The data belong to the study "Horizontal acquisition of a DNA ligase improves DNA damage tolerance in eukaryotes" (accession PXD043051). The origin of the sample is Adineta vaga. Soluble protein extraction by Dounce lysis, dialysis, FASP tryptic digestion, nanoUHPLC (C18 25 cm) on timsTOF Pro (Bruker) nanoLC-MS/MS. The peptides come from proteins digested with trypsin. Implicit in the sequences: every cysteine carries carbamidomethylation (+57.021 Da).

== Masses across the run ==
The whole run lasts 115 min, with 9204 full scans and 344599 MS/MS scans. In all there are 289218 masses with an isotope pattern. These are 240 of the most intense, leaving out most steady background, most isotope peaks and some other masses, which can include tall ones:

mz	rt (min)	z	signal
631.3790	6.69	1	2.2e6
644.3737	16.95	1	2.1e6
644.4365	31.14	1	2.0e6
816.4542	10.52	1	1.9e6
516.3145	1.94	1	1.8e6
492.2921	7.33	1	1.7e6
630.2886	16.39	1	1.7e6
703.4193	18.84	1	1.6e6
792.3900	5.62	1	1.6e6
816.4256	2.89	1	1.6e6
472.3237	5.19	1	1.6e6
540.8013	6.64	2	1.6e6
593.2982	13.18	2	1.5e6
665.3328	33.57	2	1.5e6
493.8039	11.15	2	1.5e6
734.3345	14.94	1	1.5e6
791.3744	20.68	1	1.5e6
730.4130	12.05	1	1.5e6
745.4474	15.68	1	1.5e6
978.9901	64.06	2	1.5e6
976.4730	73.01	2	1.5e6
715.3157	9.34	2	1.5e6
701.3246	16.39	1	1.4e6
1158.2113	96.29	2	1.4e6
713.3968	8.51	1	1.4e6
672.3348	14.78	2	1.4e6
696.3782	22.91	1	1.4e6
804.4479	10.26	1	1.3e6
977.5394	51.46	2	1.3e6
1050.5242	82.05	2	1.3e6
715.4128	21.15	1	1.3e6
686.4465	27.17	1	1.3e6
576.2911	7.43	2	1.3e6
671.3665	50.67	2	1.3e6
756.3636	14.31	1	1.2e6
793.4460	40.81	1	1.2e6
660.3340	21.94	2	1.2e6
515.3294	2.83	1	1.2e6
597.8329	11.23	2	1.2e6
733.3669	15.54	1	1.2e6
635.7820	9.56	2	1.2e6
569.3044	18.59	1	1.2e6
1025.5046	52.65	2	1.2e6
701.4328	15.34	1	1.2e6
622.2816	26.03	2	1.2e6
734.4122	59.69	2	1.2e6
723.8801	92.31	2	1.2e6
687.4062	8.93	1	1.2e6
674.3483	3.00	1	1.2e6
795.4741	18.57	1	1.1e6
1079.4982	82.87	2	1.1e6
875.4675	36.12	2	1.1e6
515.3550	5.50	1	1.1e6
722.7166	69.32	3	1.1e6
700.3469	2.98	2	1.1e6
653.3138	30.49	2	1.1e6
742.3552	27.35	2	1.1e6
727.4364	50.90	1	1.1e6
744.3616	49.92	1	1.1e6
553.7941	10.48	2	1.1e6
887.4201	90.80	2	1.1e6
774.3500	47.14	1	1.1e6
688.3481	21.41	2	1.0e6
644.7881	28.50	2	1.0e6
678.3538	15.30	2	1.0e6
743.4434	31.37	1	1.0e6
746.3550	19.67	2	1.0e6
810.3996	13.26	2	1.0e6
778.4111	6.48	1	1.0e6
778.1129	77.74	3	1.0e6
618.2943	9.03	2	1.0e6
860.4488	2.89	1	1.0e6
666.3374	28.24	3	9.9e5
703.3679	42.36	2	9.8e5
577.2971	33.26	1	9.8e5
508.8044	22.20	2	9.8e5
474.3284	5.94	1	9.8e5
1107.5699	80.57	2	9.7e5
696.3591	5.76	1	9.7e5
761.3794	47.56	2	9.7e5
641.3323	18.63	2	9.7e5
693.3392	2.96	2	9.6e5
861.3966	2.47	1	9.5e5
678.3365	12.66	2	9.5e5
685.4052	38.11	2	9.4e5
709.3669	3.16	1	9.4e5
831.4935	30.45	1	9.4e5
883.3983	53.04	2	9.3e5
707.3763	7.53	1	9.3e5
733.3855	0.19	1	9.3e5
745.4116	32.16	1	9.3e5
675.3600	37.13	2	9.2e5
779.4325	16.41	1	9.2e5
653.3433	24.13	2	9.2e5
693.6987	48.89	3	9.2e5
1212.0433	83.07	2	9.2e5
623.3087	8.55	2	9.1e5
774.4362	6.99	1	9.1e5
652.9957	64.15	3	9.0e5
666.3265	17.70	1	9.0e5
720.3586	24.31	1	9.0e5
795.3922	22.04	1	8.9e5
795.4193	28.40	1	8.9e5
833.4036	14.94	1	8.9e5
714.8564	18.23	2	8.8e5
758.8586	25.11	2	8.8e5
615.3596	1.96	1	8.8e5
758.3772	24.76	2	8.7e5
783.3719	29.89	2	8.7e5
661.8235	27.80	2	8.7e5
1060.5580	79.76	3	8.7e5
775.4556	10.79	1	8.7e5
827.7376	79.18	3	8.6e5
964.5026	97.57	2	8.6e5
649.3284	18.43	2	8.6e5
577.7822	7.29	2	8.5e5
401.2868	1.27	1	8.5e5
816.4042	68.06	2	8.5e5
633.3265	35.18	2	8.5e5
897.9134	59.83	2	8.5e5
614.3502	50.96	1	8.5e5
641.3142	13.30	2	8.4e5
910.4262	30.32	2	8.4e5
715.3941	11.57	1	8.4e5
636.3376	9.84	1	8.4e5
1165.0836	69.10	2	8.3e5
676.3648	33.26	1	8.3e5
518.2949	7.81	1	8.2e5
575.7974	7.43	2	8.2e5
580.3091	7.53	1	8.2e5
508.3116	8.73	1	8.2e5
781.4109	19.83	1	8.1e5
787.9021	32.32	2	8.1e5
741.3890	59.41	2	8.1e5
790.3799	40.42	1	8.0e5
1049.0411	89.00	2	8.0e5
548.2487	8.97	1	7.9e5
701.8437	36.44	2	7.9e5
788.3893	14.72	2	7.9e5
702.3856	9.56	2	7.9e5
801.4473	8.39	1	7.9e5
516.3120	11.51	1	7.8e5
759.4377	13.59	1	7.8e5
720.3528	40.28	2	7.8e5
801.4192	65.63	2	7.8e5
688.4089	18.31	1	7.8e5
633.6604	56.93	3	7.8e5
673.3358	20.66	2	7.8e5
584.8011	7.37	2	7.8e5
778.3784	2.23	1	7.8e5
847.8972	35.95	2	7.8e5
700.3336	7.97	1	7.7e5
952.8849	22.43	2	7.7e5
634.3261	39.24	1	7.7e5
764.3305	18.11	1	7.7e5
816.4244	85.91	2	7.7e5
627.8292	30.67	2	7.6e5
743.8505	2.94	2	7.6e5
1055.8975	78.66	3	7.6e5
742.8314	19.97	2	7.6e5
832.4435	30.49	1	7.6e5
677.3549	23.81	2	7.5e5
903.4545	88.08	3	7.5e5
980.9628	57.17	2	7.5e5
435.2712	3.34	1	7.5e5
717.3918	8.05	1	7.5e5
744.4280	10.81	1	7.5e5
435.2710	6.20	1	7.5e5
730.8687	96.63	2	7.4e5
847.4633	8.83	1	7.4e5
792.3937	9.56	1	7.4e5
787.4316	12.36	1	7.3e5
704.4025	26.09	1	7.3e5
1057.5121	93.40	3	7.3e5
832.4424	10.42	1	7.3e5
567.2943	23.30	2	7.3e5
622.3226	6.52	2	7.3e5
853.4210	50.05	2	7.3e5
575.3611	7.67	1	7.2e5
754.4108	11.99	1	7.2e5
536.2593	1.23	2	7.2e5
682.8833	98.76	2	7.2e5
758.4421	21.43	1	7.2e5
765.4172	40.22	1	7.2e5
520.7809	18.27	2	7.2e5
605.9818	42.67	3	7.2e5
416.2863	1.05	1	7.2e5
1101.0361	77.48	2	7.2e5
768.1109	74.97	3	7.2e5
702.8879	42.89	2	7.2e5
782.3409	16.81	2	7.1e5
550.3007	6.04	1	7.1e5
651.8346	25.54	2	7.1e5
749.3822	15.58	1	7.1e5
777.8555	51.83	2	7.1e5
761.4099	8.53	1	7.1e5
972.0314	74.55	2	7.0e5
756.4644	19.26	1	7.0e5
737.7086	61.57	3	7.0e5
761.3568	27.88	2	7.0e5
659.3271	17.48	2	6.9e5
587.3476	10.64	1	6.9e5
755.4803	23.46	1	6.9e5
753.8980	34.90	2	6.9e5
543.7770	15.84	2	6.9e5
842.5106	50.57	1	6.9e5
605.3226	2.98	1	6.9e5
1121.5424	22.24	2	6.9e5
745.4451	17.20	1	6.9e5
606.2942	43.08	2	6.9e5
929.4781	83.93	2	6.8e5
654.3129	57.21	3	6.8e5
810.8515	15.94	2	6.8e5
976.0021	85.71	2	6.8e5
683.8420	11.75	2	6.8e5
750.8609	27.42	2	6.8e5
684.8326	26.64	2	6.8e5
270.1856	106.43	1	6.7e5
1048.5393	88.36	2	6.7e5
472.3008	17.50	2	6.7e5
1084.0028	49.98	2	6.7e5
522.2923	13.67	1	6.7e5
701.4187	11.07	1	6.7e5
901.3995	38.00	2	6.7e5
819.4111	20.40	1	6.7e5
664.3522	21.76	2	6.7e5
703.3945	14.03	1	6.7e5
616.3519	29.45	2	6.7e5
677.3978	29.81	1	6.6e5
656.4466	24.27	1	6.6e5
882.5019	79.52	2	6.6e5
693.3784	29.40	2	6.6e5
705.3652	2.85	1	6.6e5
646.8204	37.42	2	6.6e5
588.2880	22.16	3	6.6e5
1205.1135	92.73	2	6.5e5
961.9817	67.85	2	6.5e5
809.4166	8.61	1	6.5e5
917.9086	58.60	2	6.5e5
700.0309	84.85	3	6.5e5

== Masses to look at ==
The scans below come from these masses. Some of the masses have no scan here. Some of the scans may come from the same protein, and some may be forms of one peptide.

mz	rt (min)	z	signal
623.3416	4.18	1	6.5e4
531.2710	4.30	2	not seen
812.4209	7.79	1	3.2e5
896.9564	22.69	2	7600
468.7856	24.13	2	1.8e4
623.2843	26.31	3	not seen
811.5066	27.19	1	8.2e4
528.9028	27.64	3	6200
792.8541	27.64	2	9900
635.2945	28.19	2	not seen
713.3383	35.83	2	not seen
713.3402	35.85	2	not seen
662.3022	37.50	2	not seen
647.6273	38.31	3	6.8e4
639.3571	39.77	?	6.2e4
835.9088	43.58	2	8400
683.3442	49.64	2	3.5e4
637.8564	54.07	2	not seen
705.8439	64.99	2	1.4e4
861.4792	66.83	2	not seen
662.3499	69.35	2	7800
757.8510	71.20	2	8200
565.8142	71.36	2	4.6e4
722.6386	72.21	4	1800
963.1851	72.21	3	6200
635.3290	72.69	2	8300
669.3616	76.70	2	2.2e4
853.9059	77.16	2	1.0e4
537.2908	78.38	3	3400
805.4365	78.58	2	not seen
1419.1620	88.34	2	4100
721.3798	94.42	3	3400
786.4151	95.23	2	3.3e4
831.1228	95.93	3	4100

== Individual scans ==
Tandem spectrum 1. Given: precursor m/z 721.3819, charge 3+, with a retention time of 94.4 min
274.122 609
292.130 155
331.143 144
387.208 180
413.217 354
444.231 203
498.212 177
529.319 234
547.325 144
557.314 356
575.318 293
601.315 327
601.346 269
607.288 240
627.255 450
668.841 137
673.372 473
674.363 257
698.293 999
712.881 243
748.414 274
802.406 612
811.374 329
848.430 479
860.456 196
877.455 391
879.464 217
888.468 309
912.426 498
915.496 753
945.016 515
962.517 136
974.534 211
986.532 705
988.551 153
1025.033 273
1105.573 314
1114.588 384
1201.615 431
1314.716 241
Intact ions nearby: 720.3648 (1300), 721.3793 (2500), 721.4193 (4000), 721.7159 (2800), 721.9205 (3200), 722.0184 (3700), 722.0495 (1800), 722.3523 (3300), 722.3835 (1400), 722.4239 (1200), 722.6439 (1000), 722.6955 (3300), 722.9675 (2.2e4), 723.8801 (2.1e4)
Assignment: LCLGLYQLSQALEFLHEK
Conf.: 0.99
Source protein: Protein kinase domain-containing protein (IZO911_LOCUS27588, A0A814UZX8, Adineta steineri)
Peak annotations: 413.217 y3+; 673.372 y5+; 802.406 y6+; 915.496 y7+; 986.532 y8+; 1114.588 y9+; 1201.615 y10+; 601.315 y10++; 1314.716 y11+; 888.468 y15++; 945.016 y16++; 1025.033 y17++; 274.122 b2+; 387.208 b3+; 444.231 b4+; 557.314 b5+; 848.430 b7+; 712.881 y12-H2O++; 879.464 y15-H2O++; 529.319 a5+; 292.130 int YQ; 331.143 int CLG

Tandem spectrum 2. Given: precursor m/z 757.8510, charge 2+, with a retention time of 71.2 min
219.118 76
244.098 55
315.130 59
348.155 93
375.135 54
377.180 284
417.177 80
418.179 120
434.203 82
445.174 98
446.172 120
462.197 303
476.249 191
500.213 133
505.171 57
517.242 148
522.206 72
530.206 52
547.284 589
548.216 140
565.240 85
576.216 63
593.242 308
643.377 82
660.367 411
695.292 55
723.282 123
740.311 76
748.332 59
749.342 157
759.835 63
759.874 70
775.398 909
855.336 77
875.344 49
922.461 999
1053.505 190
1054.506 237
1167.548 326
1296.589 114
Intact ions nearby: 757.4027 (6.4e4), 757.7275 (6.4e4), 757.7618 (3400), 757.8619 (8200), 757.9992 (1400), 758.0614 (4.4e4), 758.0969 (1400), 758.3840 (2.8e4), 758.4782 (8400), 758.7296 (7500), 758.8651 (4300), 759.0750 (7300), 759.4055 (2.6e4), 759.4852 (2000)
Assignment: FAENMFDIAVSDR
Conf.: 0.99
Source protein: Polypeptide N-acetylgalactosaminyltransferase (EDS130_LOCUS38933, A0A815P1M5, Adineta ricciae)
Peak annotations: 377.180 y3+; 476.249 y4+; 547.284 y5+; 660.367 y6+; 775.398 y7+; 922.461 y8+; 1053.505 y9+; 1167.548 y10+; 1296.589 y11+; 348.155 b3+; 462.197 b4+; 593.242 b5+; 740.311 b6+; 855.336 b7+; 445.174 b4-NH3+; 576.216 b5-NH3+; 723.282 b6-NH3+; 434.203 a4+; 749.342 prec-NH3++; 315.130 int AEN; 375.135 int ENM; 446.172 int AENM; 522.206 int ENMF; 1054.506 y9+ iso1

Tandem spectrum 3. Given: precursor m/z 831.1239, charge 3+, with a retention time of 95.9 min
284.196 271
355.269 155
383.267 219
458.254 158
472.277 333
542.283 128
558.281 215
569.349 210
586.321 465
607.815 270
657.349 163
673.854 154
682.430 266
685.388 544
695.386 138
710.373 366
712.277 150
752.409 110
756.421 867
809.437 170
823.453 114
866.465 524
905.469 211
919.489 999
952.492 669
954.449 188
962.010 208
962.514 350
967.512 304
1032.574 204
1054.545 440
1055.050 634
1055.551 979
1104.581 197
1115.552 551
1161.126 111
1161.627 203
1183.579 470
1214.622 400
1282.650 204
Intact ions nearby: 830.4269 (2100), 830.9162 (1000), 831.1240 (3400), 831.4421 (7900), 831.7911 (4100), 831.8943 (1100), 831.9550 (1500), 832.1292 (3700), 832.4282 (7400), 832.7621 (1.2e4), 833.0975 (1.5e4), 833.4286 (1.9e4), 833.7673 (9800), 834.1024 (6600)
Assignment: VALVWLDEYKELIYAVNPDIK
Conf.: 0.99
Source protein: Polypeptide N-acetylgalactosaminyltransferase (EDS130_LOCUS38933, A0A815P1M5, Adineta ricciae)
Peak annotations: 472.277 y4+; 586.321 y5+; 685.388 y6+; 756.421 y7+; 919.489 y8+; 1032.574 y9+; 905.469 y15++; 962.010 y16++; 1055.050 y17++; 1104.581 y18++; 1161.126 y19++; 284.196 b3+; 383.267 b4+; 569.349 b5+; 682.430 b6+; 673.854 b11++; 355.269 a4+; 962.514 y16++ iso1; 1055.551 y17++ iso1; 1161.627 y19++ iso1

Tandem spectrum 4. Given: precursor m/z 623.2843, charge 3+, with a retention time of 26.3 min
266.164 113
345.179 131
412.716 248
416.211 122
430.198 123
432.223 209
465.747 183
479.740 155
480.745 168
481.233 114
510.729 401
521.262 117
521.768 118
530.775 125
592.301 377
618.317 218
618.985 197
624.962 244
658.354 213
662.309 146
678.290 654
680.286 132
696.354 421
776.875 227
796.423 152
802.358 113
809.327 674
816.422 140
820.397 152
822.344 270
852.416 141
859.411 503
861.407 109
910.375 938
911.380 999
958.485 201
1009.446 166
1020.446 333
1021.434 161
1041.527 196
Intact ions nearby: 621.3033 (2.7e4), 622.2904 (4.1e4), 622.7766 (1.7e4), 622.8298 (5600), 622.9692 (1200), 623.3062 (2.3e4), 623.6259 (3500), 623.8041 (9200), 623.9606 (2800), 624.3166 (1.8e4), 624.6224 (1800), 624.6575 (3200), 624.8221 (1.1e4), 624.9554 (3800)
Assignment: KHFGPEYVTMCEQNK
Conf.: 0.90
Source protein: a variant or close relative of IST1 homolog (EDS130_LOCUS3913, A0A813RKB8, Adineta ricciae)
Peak annotations: 678.290 y5+; 809.327 y6+; 910.375 y7+; 1009.446 y8+; 266.164 b2+; 696.354 b6+; 859.411 b7+; 958.485 b8+; 479.740 b8++; 1041.527 b9-H2O+; 521.262 b9-H2O++; 521.768 b9-H2O++ iso1; 911.380 y7+ iso1

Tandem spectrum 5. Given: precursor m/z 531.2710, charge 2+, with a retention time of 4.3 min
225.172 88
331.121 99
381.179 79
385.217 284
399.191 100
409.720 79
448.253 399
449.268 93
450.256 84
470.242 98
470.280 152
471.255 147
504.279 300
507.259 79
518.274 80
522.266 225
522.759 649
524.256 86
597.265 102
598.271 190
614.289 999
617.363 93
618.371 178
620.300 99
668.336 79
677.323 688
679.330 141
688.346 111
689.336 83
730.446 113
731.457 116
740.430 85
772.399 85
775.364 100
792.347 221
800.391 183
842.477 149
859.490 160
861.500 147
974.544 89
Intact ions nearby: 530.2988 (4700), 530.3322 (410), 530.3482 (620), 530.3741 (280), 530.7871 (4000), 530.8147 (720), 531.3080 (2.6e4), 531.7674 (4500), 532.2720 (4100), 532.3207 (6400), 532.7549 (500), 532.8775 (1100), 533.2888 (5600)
Assignment: RLDGGDVSSR
Conf.: 0.99
Source protein: Polypeptide N-acetylgalactosaminyltransferase (EDS130_LOCUS38933, A0A815P1M5, Adineta ricciae)
Peak annotations: 448.253 y4+; 620.300 y6+; 677.323 y7+; 792.347 y8+; 385.217 b3+; 614.289 b6+; 800.391 b8+; 597.265 b6-NH3+; 772.399 a8+; 522.266 prec-H2O++; 522.759 prec-NH3++
Apparently also in the isolation window: SNELINDKK, charge 2, m/z 530.79; its peaks: 504.279 y4+; 617.363 y5+; 730.446 y6+; 859.490 y7+

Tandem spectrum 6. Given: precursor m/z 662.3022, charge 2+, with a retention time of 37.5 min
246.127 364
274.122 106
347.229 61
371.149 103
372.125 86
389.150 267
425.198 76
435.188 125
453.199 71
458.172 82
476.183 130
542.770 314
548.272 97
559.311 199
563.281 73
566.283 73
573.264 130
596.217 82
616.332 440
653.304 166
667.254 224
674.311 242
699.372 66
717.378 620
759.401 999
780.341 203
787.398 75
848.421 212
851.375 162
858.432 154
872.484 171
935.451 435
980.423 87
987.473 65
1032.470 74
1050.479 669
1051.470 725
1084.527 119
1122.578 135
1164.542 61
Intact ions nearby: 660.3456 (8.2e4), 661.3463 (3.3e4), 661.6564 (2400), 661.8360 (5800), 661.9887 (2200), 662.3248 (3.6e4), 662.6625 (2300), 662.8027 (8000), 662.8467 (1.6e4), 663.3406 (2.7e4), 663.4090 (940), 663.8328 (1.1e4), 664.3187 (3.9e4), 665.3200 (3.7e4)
Assignment: CLDSMTGPDISK
Conf.: 0.99
Source protein: Polypeptide N-acetylgalactosaminyltransferase (EDS130_LOCUS38933, A0A815P1M5, Adineta ricciae)
Peak annotations: 347.229 y3+; 559.311 y5+; 616.332 y6+; 717.378 y7+; 848.421 y8+; 935.451 y9+; 1050.479 y10+; 274.122 b2+; 389.150 b3+; 476.183 b4+; 699.372 y7-H2O+; 1032.470 y10-H2O+; 458.172 b4-H2O+; 246.127 a2+

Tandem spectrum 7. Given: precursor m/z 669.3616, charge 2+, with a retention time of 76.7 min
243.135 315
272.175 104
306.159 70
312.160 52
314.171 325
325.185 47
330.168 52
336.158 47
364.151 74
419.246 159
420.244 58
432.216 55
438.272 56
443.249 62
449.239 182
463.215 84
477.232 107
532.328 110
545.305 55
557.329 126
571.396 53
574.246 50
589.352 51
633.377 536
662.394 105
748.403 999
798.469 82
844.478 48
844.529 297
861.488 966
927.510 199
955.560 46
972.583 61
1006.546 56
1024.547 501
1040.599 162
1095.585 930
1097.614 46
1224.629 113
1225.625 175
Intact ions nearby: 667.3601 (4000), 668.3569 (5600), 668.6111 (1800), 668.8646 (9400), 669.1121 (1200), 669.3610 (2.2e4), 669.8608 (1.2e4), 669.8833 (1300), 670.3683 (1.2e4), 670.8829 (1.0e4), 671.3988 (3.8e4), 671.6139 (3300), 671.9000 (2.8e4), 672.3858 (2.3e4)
Assignment: unknown

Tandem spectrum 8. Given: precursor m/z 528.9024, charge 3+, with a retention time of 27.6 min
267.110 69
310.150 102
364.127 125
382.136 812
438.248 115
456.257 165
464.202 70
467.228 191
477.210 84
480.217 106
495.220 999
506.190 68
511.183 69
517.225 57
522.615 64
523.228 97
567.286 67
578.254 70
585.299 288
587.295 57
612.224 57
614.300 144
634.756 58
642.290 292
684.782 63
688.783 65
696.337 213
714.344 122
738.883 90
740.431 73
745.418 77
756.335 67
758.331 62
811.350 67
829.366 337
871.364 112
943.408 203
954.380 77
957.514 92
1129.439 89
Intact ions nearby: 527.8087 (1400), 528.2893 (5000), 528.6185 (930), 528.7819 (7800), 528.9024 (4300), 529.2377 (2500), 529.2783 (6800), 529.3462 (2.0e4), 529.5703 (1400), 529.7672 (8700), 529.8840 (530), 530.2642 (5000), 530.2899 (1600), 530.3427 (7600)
Assignment: (ac)-SHDLFNDEEHTAK
Conf.: 0.99
Source protein: Methyltransferase type 11 domain-containing protein (EDS130_LOCUS13282, A0A814EA29, Adineta ricciae)
Peak annotations: 456.257 y4+; 585.299 y5+; 714.344 y6+; 829.366 y7+; 943.408 y8+; 267.110 b2+; 382.136 b3+; 495.220 b4+; 642.290 b5+; 756.335 b6+; 871.364 b7+; 1129.439 b9+; 438.248 y4-H2O+; 567.286 y5-H2O+; 696.337 y6-H2O+; 811.350 y7-H2O+; 364.127 b3-H2O+; 477.210 b4-H2O+; 467.228 a4+; 523.228 prec-NH3+++; 310.150 int HTA; 506.190 int FNDE

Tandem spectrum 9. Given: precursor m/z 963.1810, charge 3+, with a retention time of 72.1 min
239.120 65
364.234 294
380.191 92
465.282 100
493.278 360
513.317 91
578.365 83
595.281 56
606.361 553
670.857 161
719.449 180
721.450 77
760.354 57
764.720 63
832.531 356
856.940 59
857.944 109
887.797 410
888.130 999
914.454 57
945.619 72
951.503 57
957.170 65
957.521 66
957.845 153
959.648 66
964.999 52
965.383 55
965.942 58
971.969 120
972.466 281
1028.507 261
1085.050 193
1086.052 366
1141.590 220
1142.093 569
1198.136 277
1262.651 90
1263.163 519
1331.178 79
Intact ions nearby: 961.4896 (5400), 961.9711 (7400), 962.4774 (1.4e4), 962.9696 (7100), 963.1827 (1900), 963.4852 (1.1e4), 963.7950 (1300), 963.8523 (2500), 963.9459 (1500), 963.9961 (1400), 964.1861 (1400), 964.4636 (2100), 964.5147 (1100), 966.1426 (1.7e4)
Assignment: LIHEIILLDDASVDREYLHEPLQR
Conf.: 0.90
Source protein: a variant or close relative of Polypeptide N-acetylgalactosaminyltransferase (EDS130_LOCUS38933, A0A815P1M5, Adineta ricciae)
Peak annotations: 513.317 y4+; 670.857 y10++; 856.940 y14++; 914.454 y15++; 971.969 y16++; 1028.507 y17++; 1085.050 y18++; 1141.590 y19++; 1198.136 y20++; 1262.651 y21++; 1331.178 y22++; 887.797 y22+++; 364.234 b3+; 493.278 b4+; 606.361 b5+; 719.449 b6+; 832.531 b7+; 945.619 b8+; 465.282 a4+; 578.365 a5+; 957.170 prec-H2O+++; 380.191 int IHE; 888.130 y22+++ iso1; 1142.093 y19++ iso1

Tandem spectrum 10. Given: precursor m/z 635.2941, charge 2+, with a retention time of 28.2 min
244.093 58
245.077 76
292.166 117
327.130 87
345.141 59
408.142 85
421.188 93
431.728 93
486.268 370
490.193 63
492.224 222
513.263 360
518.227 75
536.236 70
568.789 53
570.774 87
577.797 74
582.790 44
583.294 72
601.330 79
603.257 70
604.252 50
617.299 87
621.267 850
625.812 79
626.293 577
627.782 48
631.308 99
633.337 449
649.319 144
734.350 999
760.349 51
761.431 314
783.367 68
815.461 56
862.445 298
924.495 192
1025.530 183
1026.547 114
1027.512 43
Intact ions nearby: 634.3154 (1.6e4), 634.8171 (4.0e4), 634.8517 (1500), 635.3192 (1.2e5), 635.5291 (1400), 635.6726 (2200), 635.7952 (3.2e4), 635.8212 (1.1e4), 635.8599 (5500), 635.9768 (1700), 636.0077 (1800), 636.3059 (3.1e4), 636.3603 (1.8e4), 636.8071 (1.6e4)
Assignment: EDYKIEAMDR
Conf.: 0.99
Source protein: IST1 homolog (EDS130_LOCUS3913, A0A813RKB8, Adineta ricciae)
Peak annotations: 421.188 y3+; 492.224 y4+; 621.267 y5+; 734.350 y6+; 862.445 y7+; 431.728 y7++; 513.263 y8++; 570.774 y9++; 245.077 b2+; 408.142 b3+; 536.236 b4+; 649.319 b5+; 603.257 y5-H2O+; 518.227 b4-H2O+; 631.308 b5-H2O+; 760.349 b6-H2O+; 626.293 prec-H2O++; 292.166 int YK

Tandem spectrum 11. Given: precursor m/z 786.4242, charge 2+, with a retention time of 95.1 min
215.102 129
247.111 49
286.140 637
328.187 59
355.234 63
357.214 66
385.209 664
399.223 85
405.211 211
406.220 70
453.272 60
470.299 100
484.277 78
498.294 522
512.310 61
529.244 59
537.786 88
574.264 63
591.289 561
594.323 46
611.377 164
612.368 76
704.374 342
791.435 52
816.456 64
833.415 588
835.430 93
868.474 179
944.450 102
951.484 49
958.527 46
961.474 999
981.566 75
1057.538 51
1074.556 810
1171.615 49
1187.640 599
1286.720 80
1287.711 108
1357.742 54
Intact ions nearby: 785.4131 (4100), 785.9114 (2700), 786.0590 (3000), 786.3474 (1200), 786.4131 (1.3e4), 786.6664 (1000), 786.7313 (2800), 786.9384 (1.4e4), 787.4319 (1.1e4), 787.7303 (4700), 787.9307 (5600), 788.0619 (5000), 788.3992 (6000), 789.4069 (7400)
Assignment: DVAVLIQEIWTER
Conf.: 0.99
Source protein: IST1 homolog (EDS130_LOCUS3913, A0A813RKB8, Adineta ricciae)
Peak annotations: 405.211 y3+; 591.289 y4+; 704.374 y5+; 833.415 y6+; 961.474 y7+; 1074.556 y8+; 537.786 y8++; 1187.640 y9+; 594.323 y9++; 1286.720 y10+; 1357.742 y11+; 215.102 b2+; 286.140 b3+; 385.209 b4+; 498.294 b5+; 611.377 b6+; 868.474 b8+; 981.566 b9+; 574.264 y4-NH3+; 944.450 y7-NH3+; 1057.538 y8-NH3+; 357.214 a4+; 470.299 a5+; 355.234 int LIQ; 484.277 int LIQE

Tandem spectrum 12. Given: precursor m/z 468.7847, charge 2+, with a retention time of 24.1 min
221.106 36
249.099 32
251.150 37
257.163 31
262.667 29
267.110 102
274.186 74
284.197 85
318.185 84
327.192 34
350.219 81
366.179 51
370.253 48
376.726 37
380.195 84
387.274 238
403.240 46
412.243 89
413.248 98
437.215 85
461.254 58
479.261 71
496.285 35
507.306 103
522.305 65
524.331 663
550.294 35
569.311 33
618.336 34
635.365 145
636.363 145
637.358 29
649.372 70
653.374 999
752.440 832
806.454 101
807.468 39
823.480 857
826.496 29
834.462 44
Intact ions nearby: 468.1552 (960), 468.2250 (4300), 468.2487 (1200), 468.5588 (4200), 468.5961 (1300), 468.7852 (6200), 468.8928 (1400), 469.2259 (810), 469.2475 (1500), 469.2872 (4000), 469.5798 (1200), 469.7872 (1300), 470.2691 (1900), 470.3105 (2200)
Assignment: IAVEHLVR
Conf.: 0.99
Source protein: IST1 homolog (EDS130_LOCUS3913, A0A813RKB8, Adineta ricciae)
Peak annotations: 274.186 y2+; 387.274 y3+; 524.331 y4+; 262.667 y4++; 653.374 y5+; 327.192 y5++; 752.440 y6+; 376.726 y6++; 823.480 y7+; 412.243 y7++; 284.197 b3+; 550.294 b5+; 257.163 y2-NH3+; 507.306 y4-NH3+; 635.365 y5-H2O+; 318.185 y5-H2O++; 806.454 y7-NH3+; 403.240 y7-H2O++; 522.305 a5+; 249.099 int EH-H2O; 251.150 int HL; 267.110 int EH; 350.219 int HLV; 366.179 int VEH; 380.195 int EHL; 437.215 int AVEH; 479.261 int VEHL

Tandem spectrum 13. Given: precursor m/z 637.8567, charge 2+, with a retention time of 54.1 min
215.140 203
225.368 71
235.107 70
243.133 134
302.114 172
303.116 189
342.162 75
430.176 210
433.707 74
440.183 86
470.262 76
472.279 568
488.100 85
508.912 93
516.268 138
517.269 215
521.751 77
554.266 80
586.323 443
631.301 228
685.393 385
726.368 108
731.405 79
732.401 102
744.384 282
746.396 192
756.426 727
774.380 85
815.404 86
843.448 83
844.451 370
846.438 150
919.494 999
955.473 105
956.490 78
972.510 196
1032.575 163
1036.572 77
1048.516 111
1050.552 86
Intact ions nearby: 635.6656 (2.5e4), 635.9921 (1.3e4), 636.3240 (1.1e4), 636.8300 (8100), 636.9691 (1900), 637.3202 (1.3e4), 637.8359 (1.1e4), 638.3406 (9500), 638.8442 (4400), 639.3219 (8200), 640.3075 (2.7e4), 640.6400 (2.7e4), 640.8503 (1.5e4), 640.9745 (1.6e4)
Compared with scan 3, this peptide measures about 1216.65 Da lighter. Shared peaks include scan 3's y4+, y5+, y6+, y7+, y8+ and y9+.
Assignment: ELIYAVNPDIK
Conf.: 0.99
Source protein: Polypeptide N-acetylgalactosaminyltransferase (EDS130_LOCUS38933, A0A815P1M5, Adineta ricciae)
Peak annotations: 472.279 y4+; 586.323 y5+; 685.393 y6+; 756.426 y7+; 919.494 y8+; 1032.575 y9+; 243.133 b2+; 215.140 a2+; 235.107 int YA

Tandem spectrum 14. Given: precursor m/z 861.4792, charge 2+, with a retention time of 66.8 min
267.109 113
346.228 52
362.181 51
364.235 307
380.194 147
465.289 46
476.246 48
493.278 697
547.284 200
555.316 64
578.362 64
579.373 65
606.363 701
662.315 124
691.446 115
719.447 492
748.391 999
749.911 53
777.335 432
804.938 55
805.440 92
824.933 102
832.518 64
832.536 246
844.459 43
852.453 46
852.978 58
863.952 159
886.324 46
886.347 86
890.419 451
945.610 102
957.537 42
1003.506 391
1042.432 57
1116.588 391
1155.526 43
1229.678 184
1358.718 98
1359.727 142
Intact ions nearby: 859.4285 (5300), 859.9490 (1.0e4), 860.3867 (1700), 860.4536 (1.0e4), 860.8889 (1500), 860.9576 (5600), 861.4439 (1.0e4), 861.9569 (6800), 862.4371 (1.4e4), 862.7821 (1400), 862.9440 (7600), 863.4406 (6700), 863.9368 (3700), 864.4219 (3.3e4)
Relative to scan 9, the neutral mass is about 1165.58 Da lighter. Shared peaks include scan 9's b3+, b4+, b5+, b6+, b7+ and b8+. Shifted by that mass, divided by the ion's charge: scan 9's y22++ to 748.391 (y13++ here).
Assignment: LIHEIILLDDASVDR
Conf.: 0.99
Source protein: Polypeptide N-acetylgalactosaminyltransferase (EDS130_LOCUS38933, A0A815P1M5, Adineta ricciae)
Peak annotations: 476.246 y4+; 547.284 y5+; 662.315 y6+; 777.335 y7+; 890.419 y8+; 1003.506 y9+; 1116.588 y10+; 1229.678 y11+; 1358.718 y12+; 748.391 y13++; 804.938 y14++; 364.235 b3+; 493.278 b4+; 606.363 b5+; 719.447 b6+; 832.536 b7+; 945.610 b8+; 346.228 b3-H2O+; 691.446 a6+; 267.109 int HE; 362.181 int IHE-H2O; 380.194 int IHE; 805.440 y14++ iso1; 1359.727 y12+ iso1

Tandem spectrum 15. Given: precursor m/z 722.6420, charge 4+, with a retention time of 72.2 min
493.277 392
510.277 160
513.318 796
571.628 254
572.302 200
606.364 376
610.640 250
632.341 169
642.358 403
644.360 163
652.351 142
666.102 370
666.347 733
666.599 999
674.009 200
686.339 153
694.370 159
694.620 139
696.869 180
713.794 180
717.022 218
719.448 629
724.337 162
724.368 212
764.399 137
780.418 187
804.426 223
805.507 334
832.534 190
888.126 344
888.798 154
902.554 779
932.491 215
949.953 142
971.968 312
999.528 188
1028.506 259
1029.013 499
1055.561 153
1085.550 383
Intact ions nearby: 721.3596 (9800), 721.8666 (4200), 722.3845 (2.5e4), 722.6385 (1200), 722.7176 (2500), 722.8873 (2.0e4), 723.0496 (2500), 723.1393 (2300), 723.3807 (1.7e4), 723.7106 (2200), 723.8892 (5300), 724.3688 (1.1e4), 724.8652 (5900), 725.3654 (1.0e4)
The same neutral mass as scan 9, at another charge and at about the same time. Shared peaks include scan 9's b4+, b5+, b6+, b7+, y4+, y16++ and y17++.
Assignment: LIHEIILLDDASVDREYLHEPLQR
Conf.: 0.90
Source protein: a variant or close relative of Polypeptide N-acetylgalactosaminyltransferase (EDS130_LOCUS38933, A0A815P1M5, Adineta ricciae)
Peak annotations: 513.318 y4+; 642.358 y5+; 1055.561 y8+; 571.628 y14+++; 971.968 y16++; 1028.506 y17++; 666.102 y22++++; 694.370 y23++++; 493.277 b4+; 606.364 b5+; 719.448 b6+; 832.534 b7+; 666.347 y22++++ iso1; 666.599 y22++++ iso2; 694.620 y23++++ iso1; 1029.013 y17++ iso1

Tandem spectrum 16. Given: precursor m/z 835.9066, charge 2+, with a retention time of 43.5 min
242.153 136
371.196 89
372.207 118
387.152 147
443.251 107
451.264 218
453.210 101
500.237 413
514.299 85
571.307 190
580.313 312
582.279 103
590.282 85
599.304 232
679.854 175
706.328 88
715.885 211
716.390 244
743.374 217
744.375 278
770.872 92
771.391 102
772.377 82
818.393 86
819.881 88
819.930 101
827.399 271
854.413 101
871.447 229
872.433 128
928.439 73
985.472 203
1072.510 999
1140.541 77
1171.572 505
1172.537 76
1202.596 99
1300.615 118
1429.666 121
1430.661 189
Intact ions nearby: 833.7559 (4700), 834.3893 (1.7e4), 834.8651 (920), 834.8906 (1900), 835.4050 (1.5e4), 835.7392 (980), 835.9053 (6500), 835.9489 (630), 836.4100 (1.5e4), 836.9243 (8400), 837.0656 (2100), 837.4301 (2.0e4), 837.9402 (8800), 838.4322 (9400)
Assignment: LQEEVSNQYELYR
Conf.: 0.99
Source protein: IST1 homolog (EDS130_LOCUS3913, A0A813RKB8, Adineta ricciae)
Peak annotations: 451.264 y3+; 580.313 y4+; 743.374 y5+; 871.447 y6+; 985.472 y7+; 1072.510 y8+; 1171.572 y9+; 1300.615 y10+; 1429.666 y11+; 242.153 b2+; 371.196 b3+; 500.237 b4+; 599.304 b5+; 928.439 b8+; 854.413 y6-NH3+; 706.328 y11-H2O++; 582.279 b5-NH3+; 571.307 a5+; 827.399 prec-NH3++; 387.152 int QEE; 1430.661 y11+ iso1

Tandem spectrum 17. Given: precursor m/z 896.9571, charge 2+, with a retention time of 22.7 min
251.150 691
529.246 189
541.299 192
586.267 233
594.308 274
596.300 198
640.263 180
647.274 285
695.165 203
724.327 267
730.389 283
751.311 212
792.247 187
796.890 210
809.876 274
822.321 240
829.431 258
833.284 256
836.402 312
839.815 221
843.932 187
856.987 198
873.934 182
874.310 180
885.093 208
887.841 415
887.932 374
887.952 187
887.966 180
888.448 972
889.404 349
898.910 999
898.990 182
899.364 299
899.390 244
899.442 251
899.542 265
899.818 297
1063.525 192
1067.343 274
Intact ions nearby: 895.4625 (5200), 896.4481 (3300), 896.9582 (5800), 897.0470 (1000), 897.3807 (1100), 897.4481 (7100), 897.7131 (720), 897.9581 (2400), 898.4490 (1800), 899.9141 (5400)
Assignment: HLTNQNQNLEANIQR
Conf.: 0.90
Source protein: IST1 homolog (EDS130_LOCUS3913, A0A813RKB8, Adineta ricciae)
Peak annotations: 730.389 y6+; 251.150 b2+; 594.308 b5+; 836.402 b7+; 1063.525 b9+; 887.952 prec-H2O++; 888.448 prec-NH3++

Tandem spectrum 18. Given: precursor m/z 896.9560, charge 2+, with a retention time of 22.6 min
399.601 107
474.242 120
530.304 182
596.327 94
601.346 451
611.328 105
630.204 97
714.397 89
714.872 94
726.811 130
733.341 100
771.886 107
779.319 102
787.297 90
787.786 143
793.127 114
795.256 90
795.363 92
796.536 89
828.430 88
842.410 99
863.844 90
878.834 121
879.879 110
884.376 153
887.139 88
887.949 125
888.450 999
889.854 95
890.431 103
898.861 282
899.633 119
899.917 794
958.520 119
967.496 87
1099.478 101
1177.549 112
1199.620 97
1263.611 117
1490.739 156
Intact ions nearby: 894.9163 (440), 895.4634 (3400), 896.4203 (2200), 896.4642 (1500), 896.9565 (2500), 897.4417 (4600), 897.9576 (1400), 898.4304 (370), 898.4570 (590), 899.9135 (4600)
Assignment: HLTNQNQNLEANIQR
Conf.: 0.90
Source protein: IST1 homolog (EDS130_LOCUS3913, A0A813RKB8, Adineta ricciae)
Peak annotations: 530.304 y4+; 601.346 y5+; 1199.620 y10+; 771.886 y13++; 828.430 y14++; 1263.611 b11+; 1490.739 b13+; 887.949 prec-H2O++; 888.450 prec-NH3++

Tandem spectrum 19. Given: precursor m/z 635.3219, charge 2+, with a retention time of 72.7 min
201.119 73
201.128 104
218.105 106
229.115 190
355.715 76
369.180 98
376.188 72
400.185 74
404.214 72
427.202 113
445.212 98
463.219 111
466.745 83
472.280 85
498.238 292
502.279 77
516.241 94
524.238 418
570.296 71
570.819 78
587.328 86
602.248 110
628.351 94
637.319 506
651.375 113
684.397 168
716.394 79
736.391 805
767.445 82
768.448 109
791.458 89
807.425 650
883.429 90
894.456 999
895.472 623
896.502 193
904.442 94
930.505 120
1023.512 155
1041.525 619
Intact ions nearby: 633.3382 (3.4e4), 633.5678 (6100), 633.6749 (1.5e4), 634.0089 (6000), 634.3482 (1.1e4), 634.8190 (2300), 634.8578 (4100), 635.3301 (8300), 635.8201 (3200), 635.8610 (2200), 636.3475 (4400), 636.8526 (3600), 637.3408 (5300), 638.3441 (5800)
Assignment: EVFSAVIDDFK
Conf.: 0.99
Source protein: IST1 homolog (EDS130_LOCUS3913, A0A813RKB8, Adineta ricciae)
Peak annotations: 524.238 y4+; 637.319 y5+; 736.391 y6+; 807.425 y7+; 404.214 y7++; 894.456 y8+; 1041.525 y9+; 229.115 b2+; 376.188 b3+; 463.219 b4+; 1023.512 y9-H2O+; 445.212 b4-H2O+; 516.241 b5-H2O+

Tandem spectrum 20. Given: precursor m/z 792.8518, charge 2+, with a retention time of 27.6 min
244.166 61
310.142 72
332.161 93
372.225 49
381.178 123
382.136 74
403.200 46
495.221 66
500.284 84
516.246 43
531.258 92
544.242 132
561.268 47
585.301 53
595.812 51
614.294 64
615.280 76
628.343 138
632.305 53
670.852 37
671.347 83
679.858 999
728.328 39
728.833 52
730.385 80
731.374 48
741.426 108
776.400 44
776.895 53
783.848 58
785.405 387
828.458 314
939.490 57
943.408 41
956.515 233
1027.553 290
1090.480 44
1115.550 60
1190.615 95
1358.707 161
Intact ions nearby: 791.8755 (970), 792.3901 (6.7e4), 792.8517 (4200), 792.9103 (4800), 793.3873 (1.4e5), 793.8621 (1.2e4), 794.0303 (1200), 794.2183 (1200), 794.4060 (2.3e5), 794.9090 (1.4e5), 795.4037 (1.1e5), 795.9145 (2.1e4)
The same neutral mass as scan 8, at another charge and at about the same time. The peaks in common include that scan's b3+, b4+, y5+ and y8+.
Assignment: (ac)-SHDLFNDEEHTAK
Conf.: 0.90
Source protein: Methyltransferase type 11 domain-containing protein (EDS130_LOCUS13282, A0A814EA29, Adineta ricciae)
Peak annotations: 585.301 y5+; 943.408 y8+; 1090.480 y9+; 728.328 y12++; 382.136 b3+; 495.221 b4+; 783.848 prec-H2O++; 728.833 y12++ iso1

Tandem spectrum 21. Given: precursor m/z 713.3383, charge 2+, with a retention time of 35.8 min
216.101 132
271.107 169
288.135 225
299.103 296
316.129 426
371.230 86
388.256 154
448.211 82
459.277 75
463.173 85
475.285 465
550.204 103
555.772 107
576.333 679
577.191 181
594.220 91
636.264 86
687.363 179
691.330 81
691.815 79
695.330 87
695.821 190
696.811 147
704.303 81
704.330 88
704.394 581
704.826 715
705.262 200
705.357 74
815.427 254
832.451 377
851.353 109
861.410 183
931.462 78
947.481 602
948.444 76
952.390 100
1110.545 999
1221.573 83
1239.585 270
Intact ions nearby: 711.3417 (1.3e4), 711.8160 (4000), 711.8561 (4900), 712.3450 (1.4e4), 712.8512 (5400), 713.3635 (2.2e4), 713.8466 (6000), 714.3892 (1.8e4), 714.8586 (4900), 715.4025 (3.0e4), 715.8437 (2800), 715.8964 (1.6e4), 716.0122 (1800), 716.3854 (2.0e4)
Assignment: WEYDQQTSQLK
Conf.: 0.99
Source protein: Polypeptide N-acetylgalactosaminyltransferase (EDS130_LOCUS38933, A0A815P1M5, Adineta ricciae)
Peak annotations: 388.256 y3+; 475.285 y4+; 576.333 y5+; 704.394 y6+; 832.451 y7+; 947.481 y8+; 1110.545 y9+; 555.772 y9++; 1239.585 y10+; 316.129 b2+; 594.220 b4+; 371.230 y3-NH3+; 687.363 y6-NH3+; 815.427 y7-NH3+; 1221.573 y10-H2O+; 288.135 a2+; 704.330 prec-H2O++; 704.826 prec-NH3++

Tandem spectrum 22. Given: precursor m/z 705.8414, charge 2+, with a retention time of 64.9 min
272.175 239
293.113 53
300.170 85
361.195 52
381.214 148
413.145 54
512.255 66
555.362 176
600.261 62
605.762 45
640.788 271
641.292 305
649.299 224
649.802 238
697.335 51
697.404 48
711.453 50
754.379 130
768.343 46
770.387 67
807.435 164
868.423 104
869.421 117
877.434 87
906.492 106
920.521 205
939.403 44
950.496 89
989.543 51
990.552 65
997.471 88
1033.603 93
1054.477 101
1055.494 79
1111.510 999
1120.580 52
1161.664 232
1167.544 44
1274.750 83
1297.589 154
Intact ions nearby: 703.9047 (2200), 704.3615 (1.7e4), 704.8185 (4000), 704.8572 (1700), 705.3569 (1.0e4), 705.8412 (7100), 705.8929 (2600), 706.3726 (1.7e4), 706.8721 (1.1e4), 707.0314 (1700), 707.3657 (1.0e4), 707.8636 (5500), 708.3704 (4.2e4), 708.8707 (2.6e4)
Assignment: IWGGENLEMSFK
Conf.: 0.99
Source protein: Polypeptide N-acetylgalactosaminyltransferase (EDS130_LOCUS38933, A0A815P1M5, Adineta ricciae)
Peak annotations: 381.214 y3+; 512.255 y4+; 641.292 y5+; 754.379 y6+; 868.423 y7+; 997.471 y8+; 1054.477 y9+; 1111.510 y10+; 1297.589 y11+; 649.299 y11++; 300.170 b2+; 770.387 b7+; 640.788 y11-NH3++; 272.175 a2+; 697.335 prec-NH3++; 649.802 y11++ iso1
Apparently also in the isolation window: HLQIIYEINLR, charge 2, m/z 706.41; its peaks: 807.435 y6+; 920.521 y7+; 1033.603 y8+; 1161.664 y9+; 1274.750 y10+

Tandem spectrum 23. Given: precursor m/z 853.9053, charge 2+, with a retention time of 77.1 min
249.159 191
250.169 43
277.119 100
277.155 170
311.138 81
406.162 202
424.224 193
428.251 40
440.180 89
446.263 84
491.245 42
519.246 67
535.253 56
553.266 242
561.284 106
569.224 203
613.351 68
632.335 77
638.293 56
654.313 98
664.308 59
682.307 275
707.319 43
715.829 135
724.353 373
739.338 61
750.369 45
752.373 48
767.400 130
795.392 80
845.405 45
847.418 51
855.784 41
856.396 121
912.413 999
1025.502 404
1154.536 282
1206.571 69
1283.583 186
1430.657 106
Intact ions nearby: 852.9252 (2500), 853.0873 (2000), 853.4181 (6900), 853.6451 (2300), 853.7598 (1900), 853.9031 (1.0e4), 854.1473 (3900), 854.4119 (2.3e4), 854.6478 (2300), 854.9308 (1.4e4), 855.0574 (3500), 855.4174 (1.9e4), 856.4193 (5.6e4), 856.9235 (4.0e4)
Assignment: LYFEELGMYDEGIK
Conf.: 0.99
Source protein: Polypeptide N-acetylgalactosaminyltransferase (EDS130_LOCUS38933, A0A815P1M5, Adineta ricciae)
Peak annotations: 446.263 y4+; 561.284 y5+; 724.353 y6+; 912.413 y8+; 1025.502 y9+; 1154.536 y10+; 1283.583 y11+; 1430.657 y12+; 715.829 y12++; 277.155 b2+; 424.224 b3+; 553.266 b4+; 682.307 b5+; 795.392 b6+; 428.251 y4-H2O+; 707.319 y6-NH3+; 535.253 b4-H2O+; 249.159 a2+; 654.313 a5+; 767.400 a6+; 277.119 int FE; 311.138 int YF; 406.162 int FEE; 440.180 int YFE; 519.246 int FEEL; 569.224 int YFEE

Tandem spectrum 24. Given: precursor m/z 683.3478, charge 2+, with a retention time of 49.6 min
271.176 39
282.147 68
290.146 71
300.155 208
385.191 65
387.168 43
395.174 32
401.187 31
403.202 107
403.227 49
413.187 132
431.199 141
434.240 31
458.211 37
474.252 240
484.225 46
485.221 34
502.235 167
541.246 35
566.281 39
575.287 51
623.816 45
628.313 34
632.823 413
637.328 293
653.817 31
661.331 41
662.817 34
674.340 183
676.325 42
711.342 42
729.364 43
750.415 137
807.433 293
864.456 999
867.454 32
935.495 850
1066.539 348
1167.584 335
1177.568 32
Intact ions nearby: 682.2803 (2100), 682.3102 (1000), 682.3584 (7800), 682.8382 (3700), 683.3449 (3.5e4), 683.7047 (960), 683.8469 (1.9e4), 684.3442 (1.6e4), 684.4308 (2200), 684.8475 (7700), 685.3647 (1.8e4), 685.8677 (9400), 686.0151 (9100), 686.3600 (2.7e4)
Assignment: TPTMAGGLYAIDR
Conf.: 0.99
Source protein: Polypeptide N-acetylgalactosaminyltransferase (EDS130_LOCUS38933, A0A815P1M5, Adineta ricciae)
Peak annotations: 290.146 y2+; 403.227 y3+; 637.328 y5+; 750.415 y6+; 807.433 y7+; 864.456 y8+; 935.495 y9+; 1066.539 y10+; 1167.584 y11+; 632.823 y12++; 300.155 b3+; 431.199 b4+; 502.235 b5+; 729.364 b8+; 575.287 y11-H2O++; 623.816 y12-H2O++; 282.147 b3-H2O+; 413.187 b4-H2O+; 484.225 b5-H2O+; 541.246 b6-H2O+; 711.342 b8-H2O+; 403.202 a4+; 674.340 prec-H2O++; 401.187 int PTMA

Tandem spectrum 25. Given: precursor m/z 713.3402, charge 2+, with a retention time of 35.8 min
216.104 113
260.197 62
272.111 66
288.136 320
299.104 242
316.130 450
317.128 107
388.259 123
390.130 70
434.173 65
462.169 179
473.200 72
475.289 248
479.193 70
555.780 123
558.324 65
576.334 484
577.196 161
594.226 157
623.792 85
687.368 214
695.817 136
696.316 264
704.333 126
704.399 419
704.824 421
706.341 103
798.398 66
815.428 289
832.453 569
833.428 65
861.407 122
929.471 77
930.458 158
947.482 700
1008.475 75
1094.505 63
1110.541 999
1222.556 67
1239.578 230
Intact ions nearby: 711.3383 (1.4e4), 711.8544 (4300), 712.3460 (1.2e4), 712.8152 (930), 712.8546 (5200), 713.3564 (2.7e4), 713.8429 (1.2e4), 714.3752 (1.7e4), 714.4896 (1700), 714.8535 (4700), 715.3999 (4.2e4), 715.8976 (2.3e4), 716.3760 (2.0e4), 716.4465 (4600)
Same precursor as scan 21 and at about the same time. Shared peaks include that scan's y4+, y5+, y6+, y7+, y8+, y9+, y9++ and y10+.
Assignment: WEYDQQTSQLK
Conf.: 0.99
Source protein: Polypeptide N-acetylgalactosaminyltransferase (EDS130_LOCUS38933, A0A815P1M5, Adineta ricciae)
Peak annotations: 260.197 y2+; 388.259 y3+; 475.289 y4+; 576.334 y5+; 704.399 y6+; 832.453 y7+; 947.482 y8+; 1110.541 y9+; 555.780 y9++; 1239.578 y10+; 316.130 b2+; 479.193 b3+; 594.226 b4+; 558.324 y5-H2O+; 687.368 y6-NH3+; 815.428 y7-NH3+; 929.471 y8-H2O+; 930.458 y8-NH3+; 1222.556 y10-NH3+; 288.136 a2+; 704.333 prec-H2O++; 704.824 prec-NH3++; 473.200 int DQQT

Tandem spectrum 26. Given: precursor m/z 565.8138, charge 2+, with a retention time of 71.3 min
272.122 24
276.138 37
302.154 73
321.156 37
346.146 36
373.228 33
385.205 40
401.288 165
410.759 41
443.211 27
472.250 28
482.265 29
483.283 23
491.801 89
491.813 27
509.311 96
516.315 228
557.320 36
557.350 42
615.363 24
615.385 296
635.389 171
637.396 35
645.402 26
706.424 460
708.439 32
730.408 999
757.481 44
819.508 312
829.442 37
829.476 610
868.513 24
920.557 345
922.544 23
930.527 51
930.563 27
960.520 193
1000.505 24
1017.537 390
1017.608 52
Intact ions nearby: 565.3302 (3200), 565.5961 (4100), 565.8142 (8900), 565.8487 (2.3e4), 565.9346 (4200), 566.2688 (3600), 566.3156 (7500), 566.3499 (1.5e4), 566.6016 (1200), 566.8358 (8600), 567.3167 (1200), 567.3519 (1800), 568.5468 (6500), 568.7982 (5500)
Assignment: LGMVDVDLLR
Conf.: 0.65
Next best: IGMVDVDLLR (prob. 0.30)
Source protein: IST1 homolog (EDS130_LOCUS3913, A0A813RKB8, Adineta ricciae)
Peak annotations under the best match: 401.288 y3+; 516.315 y4+; 615.385 y5+; 730.408 y6+; 829.476 y7+; 960.520 y8+; 1017.537 y9+; 302.154 b3+; 472.250 y8-NH3++; 346.146 int MVD
Apparently also in the isolation window: LPTIAAIIYR, charge 2, m/z 565.85; its peaks: 635.389 y5+; 706.424 y6+; 819.508 y7+; 920.557 y8+; 1017.608 y9+

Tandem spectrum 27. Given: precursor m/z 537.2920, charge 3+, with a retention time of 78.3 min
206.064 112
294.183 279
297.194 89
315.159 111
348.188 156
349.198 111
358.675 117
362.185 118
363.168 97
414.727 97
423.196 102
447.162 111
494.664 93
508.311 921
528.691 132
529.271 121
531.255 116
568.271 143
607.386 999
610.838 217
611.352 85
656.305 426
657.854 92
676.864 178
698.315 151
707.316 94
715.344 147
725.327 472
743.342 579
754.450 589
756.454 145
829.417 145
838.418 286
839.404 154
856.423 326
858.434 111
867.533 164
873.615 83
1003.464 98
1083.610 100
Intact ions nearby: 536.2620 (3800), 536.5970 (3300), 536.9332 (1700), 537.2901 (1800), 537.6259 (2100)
Assignment: FLEHESIFVTIFK
Conf.: 0.99
Source protein: Polypeptide N-acetylgalactosaminyltransferase (EDS130_LOCUS38933, A0A815P1M5, Adineta ricciae)
Peak annotations: 294.183 y2+; 508.311 y4+; 607.386 y5+; 754.450 y6+; 867.533 y7+; 1083.610 y9+; 610.838 y10++; 656.305 b5+; 743.342 b6+; 856.423 b7+; 725.327 b6-H2O+; 363.168 b6-H2O++; 838.418 b7-H2O+; 715.344 a6+

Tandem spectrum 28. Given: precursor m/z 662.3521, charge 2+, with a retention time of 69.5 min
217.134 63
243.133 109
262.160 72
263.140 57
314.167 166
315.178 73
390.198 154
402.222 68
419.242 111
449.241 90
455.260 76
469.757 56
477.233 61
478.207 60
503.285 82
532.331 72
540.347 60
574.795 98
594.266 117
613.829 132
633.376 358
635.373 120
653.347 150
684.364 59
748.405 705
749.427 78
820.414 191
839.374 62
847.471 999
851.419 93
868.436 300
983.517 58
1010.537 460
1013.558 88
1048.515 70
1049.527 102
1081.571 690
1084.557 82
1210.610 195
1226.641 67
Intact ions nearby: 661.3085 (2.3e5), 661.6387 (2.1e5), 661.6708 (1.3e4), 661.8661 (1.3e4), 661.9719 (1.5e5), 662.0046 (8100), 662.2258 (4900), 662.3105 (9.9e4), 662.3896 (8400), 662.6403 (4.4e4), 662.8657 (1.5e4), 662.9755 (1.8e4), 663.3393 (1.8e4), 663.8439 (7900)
Assignment: VE(me)AYVDTLLMR
Conf.: 0.70
Source protein: IST1 homolog (EDS130_LOCUS3913, A0A813RKB8, Adineta ricciae), if the peptide is right
Peak annotations: 419.242 y3+; 532.331 y4+; 633.376 y5+; 748.405 y6+; 847.471 y7+; 1010.537 y8+; 1081.571 y9+; 243.133 b2+; 314.167 b3+; 477.233 b4+; 402.222 y3-NH3+; 449.241 a4+; 653.347 prec-H2O++; 263.140 int YV

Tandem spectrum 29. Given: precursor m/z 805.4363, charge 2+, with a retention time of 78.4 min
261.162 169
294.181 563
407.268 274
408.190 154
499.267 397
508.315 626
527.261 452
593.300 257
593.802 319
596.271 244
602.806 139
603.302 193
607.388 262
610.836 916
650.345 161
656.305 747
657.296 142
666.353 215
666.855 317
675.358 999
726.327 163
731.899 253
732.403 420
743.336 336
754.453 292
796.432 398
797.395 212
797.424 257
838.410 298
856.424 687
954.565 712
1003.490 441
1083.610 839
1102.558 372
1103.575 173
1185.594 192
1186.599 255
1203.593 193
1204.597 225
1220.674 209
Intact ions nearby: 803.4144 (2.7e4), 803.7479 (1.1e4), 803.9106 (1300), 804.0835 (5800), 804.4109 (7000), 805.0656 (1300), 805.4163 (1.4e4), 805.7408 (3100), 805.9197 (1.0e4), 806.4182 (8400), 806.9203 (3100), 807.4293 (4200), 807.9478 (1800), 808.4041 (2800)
Same neutral mass as scan 27, at another charge and at about the same time. The peaks in common include scan 27's b6+, b7+, y2+, y4+, y5+, y6+, y9+ and y10++.
Assignment: FLEHESIFVTIFK
Conf.: 0.99
Source protein: Polypeptide N-acetylgalactosaminyltransferase (EDS130_LOCUS38933, A0A815P1M5, Adineta ricciae)
Peak annotations: 294.181 y2+; 407.268 y3+; 508.315 y4+; 607.388 y5+; 754.453 y6+; 954.565 y8+; 1083.610 y9+; 1220.674 y10+; 610.836 y10++; 675.358 y11++; 731.899 y12++; 261.162 b2+; 527.261 b4+; 656.305 b5+; 743.336 b6+; 856.424 b7+; 1003.490 b8+; 1102.558 b9+; 1203.593 b10+; 666.353 y11-H2O++; 666.855 y11-NH3++; 838.410 b7-H2O+; 1185.594 b10-H2O+; 593.300 b10-H2O++; 499.267 a4+; 796.432 prec-H2O++; 593.802 b10-H2O++ iso1; 732.403 y12++ iso1; 1186.599 b10-H2O+ iso1; 1204.597 b10+ iso1

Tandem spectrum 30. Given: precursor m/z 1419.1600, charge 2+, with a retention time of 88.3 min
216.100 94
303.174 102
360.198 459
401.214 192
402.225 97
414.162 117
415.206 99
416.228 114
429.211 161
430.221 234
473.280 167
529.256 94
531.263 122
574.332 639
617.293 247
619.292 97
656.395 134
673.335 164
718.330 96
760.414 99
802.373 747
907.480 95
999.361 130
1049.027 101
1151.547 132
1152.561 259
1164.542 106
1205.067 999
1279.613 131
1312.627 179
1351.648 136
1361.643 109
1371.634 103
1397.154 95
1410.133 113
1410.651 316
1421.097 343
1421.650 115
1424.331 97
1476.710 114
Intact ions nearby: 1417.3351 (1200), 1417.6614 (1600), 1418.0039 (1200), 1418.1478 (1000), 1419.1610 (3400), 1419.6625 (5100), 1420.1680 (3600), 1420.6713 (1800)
Assignment: SQNVPFEPDQTVMAQDEFWNIGQR picked at isotope +1
Conf.: 0.80
Source protein: a variant or close relative of IST1 homolog (EDS130_LOCUS3913, A0A813RKB8, Adineta ricciae), if the peptide is right
Peak annotations: 303.174 y2+; 360.198 y3+; 473.280 y4+; 1164.542 y9+; 216.100 b2+; 429.211 b4+; 673.335 b6+; 802.373 b7+; 401.214 a4+; 1410.133 prec-NH3++

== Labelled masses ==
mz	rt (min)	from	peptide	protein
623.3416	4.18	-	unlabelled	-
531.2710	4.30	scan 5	RLDGGDVSSR	Polypeptide N-acetylgalactosaminyltransferase (A0A815P1M5)
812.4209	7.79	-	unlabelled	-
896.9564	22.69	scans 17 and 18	HLTNQNQNLEANIQR	IST1 homolog (A0A813RKB8)
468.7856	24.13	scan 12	IAVEHLVR	IST1 homolog (A0A813RKB8)
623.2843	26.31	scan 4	KHFGPEYVTMCEQNK	a variant or close relative of IST1 homolog (A0A813RKB8)
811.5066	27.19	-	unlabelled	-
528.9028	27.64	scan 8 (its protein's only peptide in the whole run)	(ac)-SHDLFNDEEHTAK	Methyltransferase type 11 domain-containing protein (A0A814EA29) (rests on one peptide)
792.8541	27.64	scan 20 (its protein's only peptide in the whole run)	(ac)-SHDLFNDEEHTAK	Methyltransferase type 11 domain-containing protein (A0A814EA29) (rests on one peptide)
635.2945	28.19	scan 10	EDYKIEAMDR	IST1 homolog (A0A813RKB8)
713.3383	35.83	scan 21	WEYDQQTSQLK	Polypeptide N-acetylgalactosaminyltransferase (A0A815P1M5)
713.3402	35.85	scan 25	WEYDQQTSQLK	Polypeptide N-acetylgalactosaminyltransferase (A0A815P1M5)
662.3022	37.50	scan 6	CLDSMTGPDISK	Polypeptide N-acetylgalactosaminyltransferase (A0A815P1M5)
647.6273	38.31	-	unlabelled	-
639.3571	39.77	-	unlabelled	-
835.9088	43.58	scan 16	LQEEVSNQYELYR	IST1 homolog (A0A813RKB8)
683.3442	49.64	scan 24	TPTMAGGLYAIDR	Polypeptide N-acetylgalactosaminyltransferase (A0A815P1M5)
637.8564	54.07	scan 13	ELIYAVNPDIK	Polypeptide N-acetylgalactosaminyltransferase (A0A815P1M5)
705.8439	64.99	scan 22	IWGGENLEMSFK	Polypeptide N-acetylgalactosaminyltransferase (A0A815P1M5)
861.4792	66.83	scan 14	LIHEIILLDDASVDR	Polypeptide N-acetylgalactosaminyltransferase (A0A815P1M5)
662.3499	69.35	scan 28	VE(me)AYVDTLLMR (uncertain)	IST1 homolog (A0A813RKB8), if the peptide is right
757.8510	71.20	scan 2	FAENMFDIAVSDR	Polypeptide N-acetylgalactosaminyltransferase (A0A815P1M5)
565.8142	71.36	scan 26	LGMVDVDLLR (I or L uncertain)	IST1 homolog (A0A813RKB8)
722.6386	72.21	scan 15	LIHEIILLDDASVDREYLHEPLQR	a variant or close relative of Polypeptide N-acetylgalactosaminyltransferase (A0A815P1M5)
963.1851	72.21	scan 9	LIHEIILLDDASVDREYLHEPLQR	a variant or close relative of Polypeptide N-acetylgalactosaminyltransferase (A0A815P1M5)
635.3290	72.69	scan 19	EVFSAVIDDFK	IST1 homolog (A0A813RKB8)
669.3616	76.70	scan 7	unlabelled	-
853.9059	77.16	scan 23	LYFEELGMYDEGIK	Polypeptide N-acetylgalactosaminyltransferase (A0A815P1M5)
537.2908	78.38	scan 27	FLEHESIFVTIFK	Polypeptide N-acetylgalactosaminyltransferase (A0A815P1M5)
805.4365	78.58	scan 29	FLEHESIFVTIFK	Polypeptide N-acetylgalactosaminyltransferase (A0A815P1M5)
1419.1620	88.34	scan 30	SQNVPFEPDQTVMAQDEFWNIGQR picked at isotope +1 (uncertain)	a variant or close relative of IST1 homolog (A0A813RKB8), if the peptide is right
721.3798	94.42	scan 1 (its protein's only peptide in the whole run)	LCLGLYQLSQALEFLHEK	Protein kinase domain-containing protein (A0A814UZX8) (rests on one peptide)
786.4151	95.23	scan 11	DVAVLIQEIWTER	IST1 homolog (A0A813RKB8)
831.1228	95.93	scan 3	VALVWLDEYKELIYAVNPDIK	Polypeptide N-acetylgalactosaminyltransferase (A0A815P1M5)

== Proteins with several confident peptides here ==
- Scans 2, 3, 5, 6, 9, 13, 14, 15, 21, 22, 23, 24, 25, 27 and 29: 12 peptides of Polypeptide N-acetylgalactosaminyltransferase (EDS130_LOCUS38933, A0A815P1M5, Adineta ricciae) or of its close relatives.
- Scans 4, 10, 11, 12, 16, 17, 18, 19 and 26: 8 peptides of IST1 homolog (EDS130_LOCUS3913, A0A813RKB8, Adineta ricciae) or of its close relatives. Scans 28 and 30 may belong here too.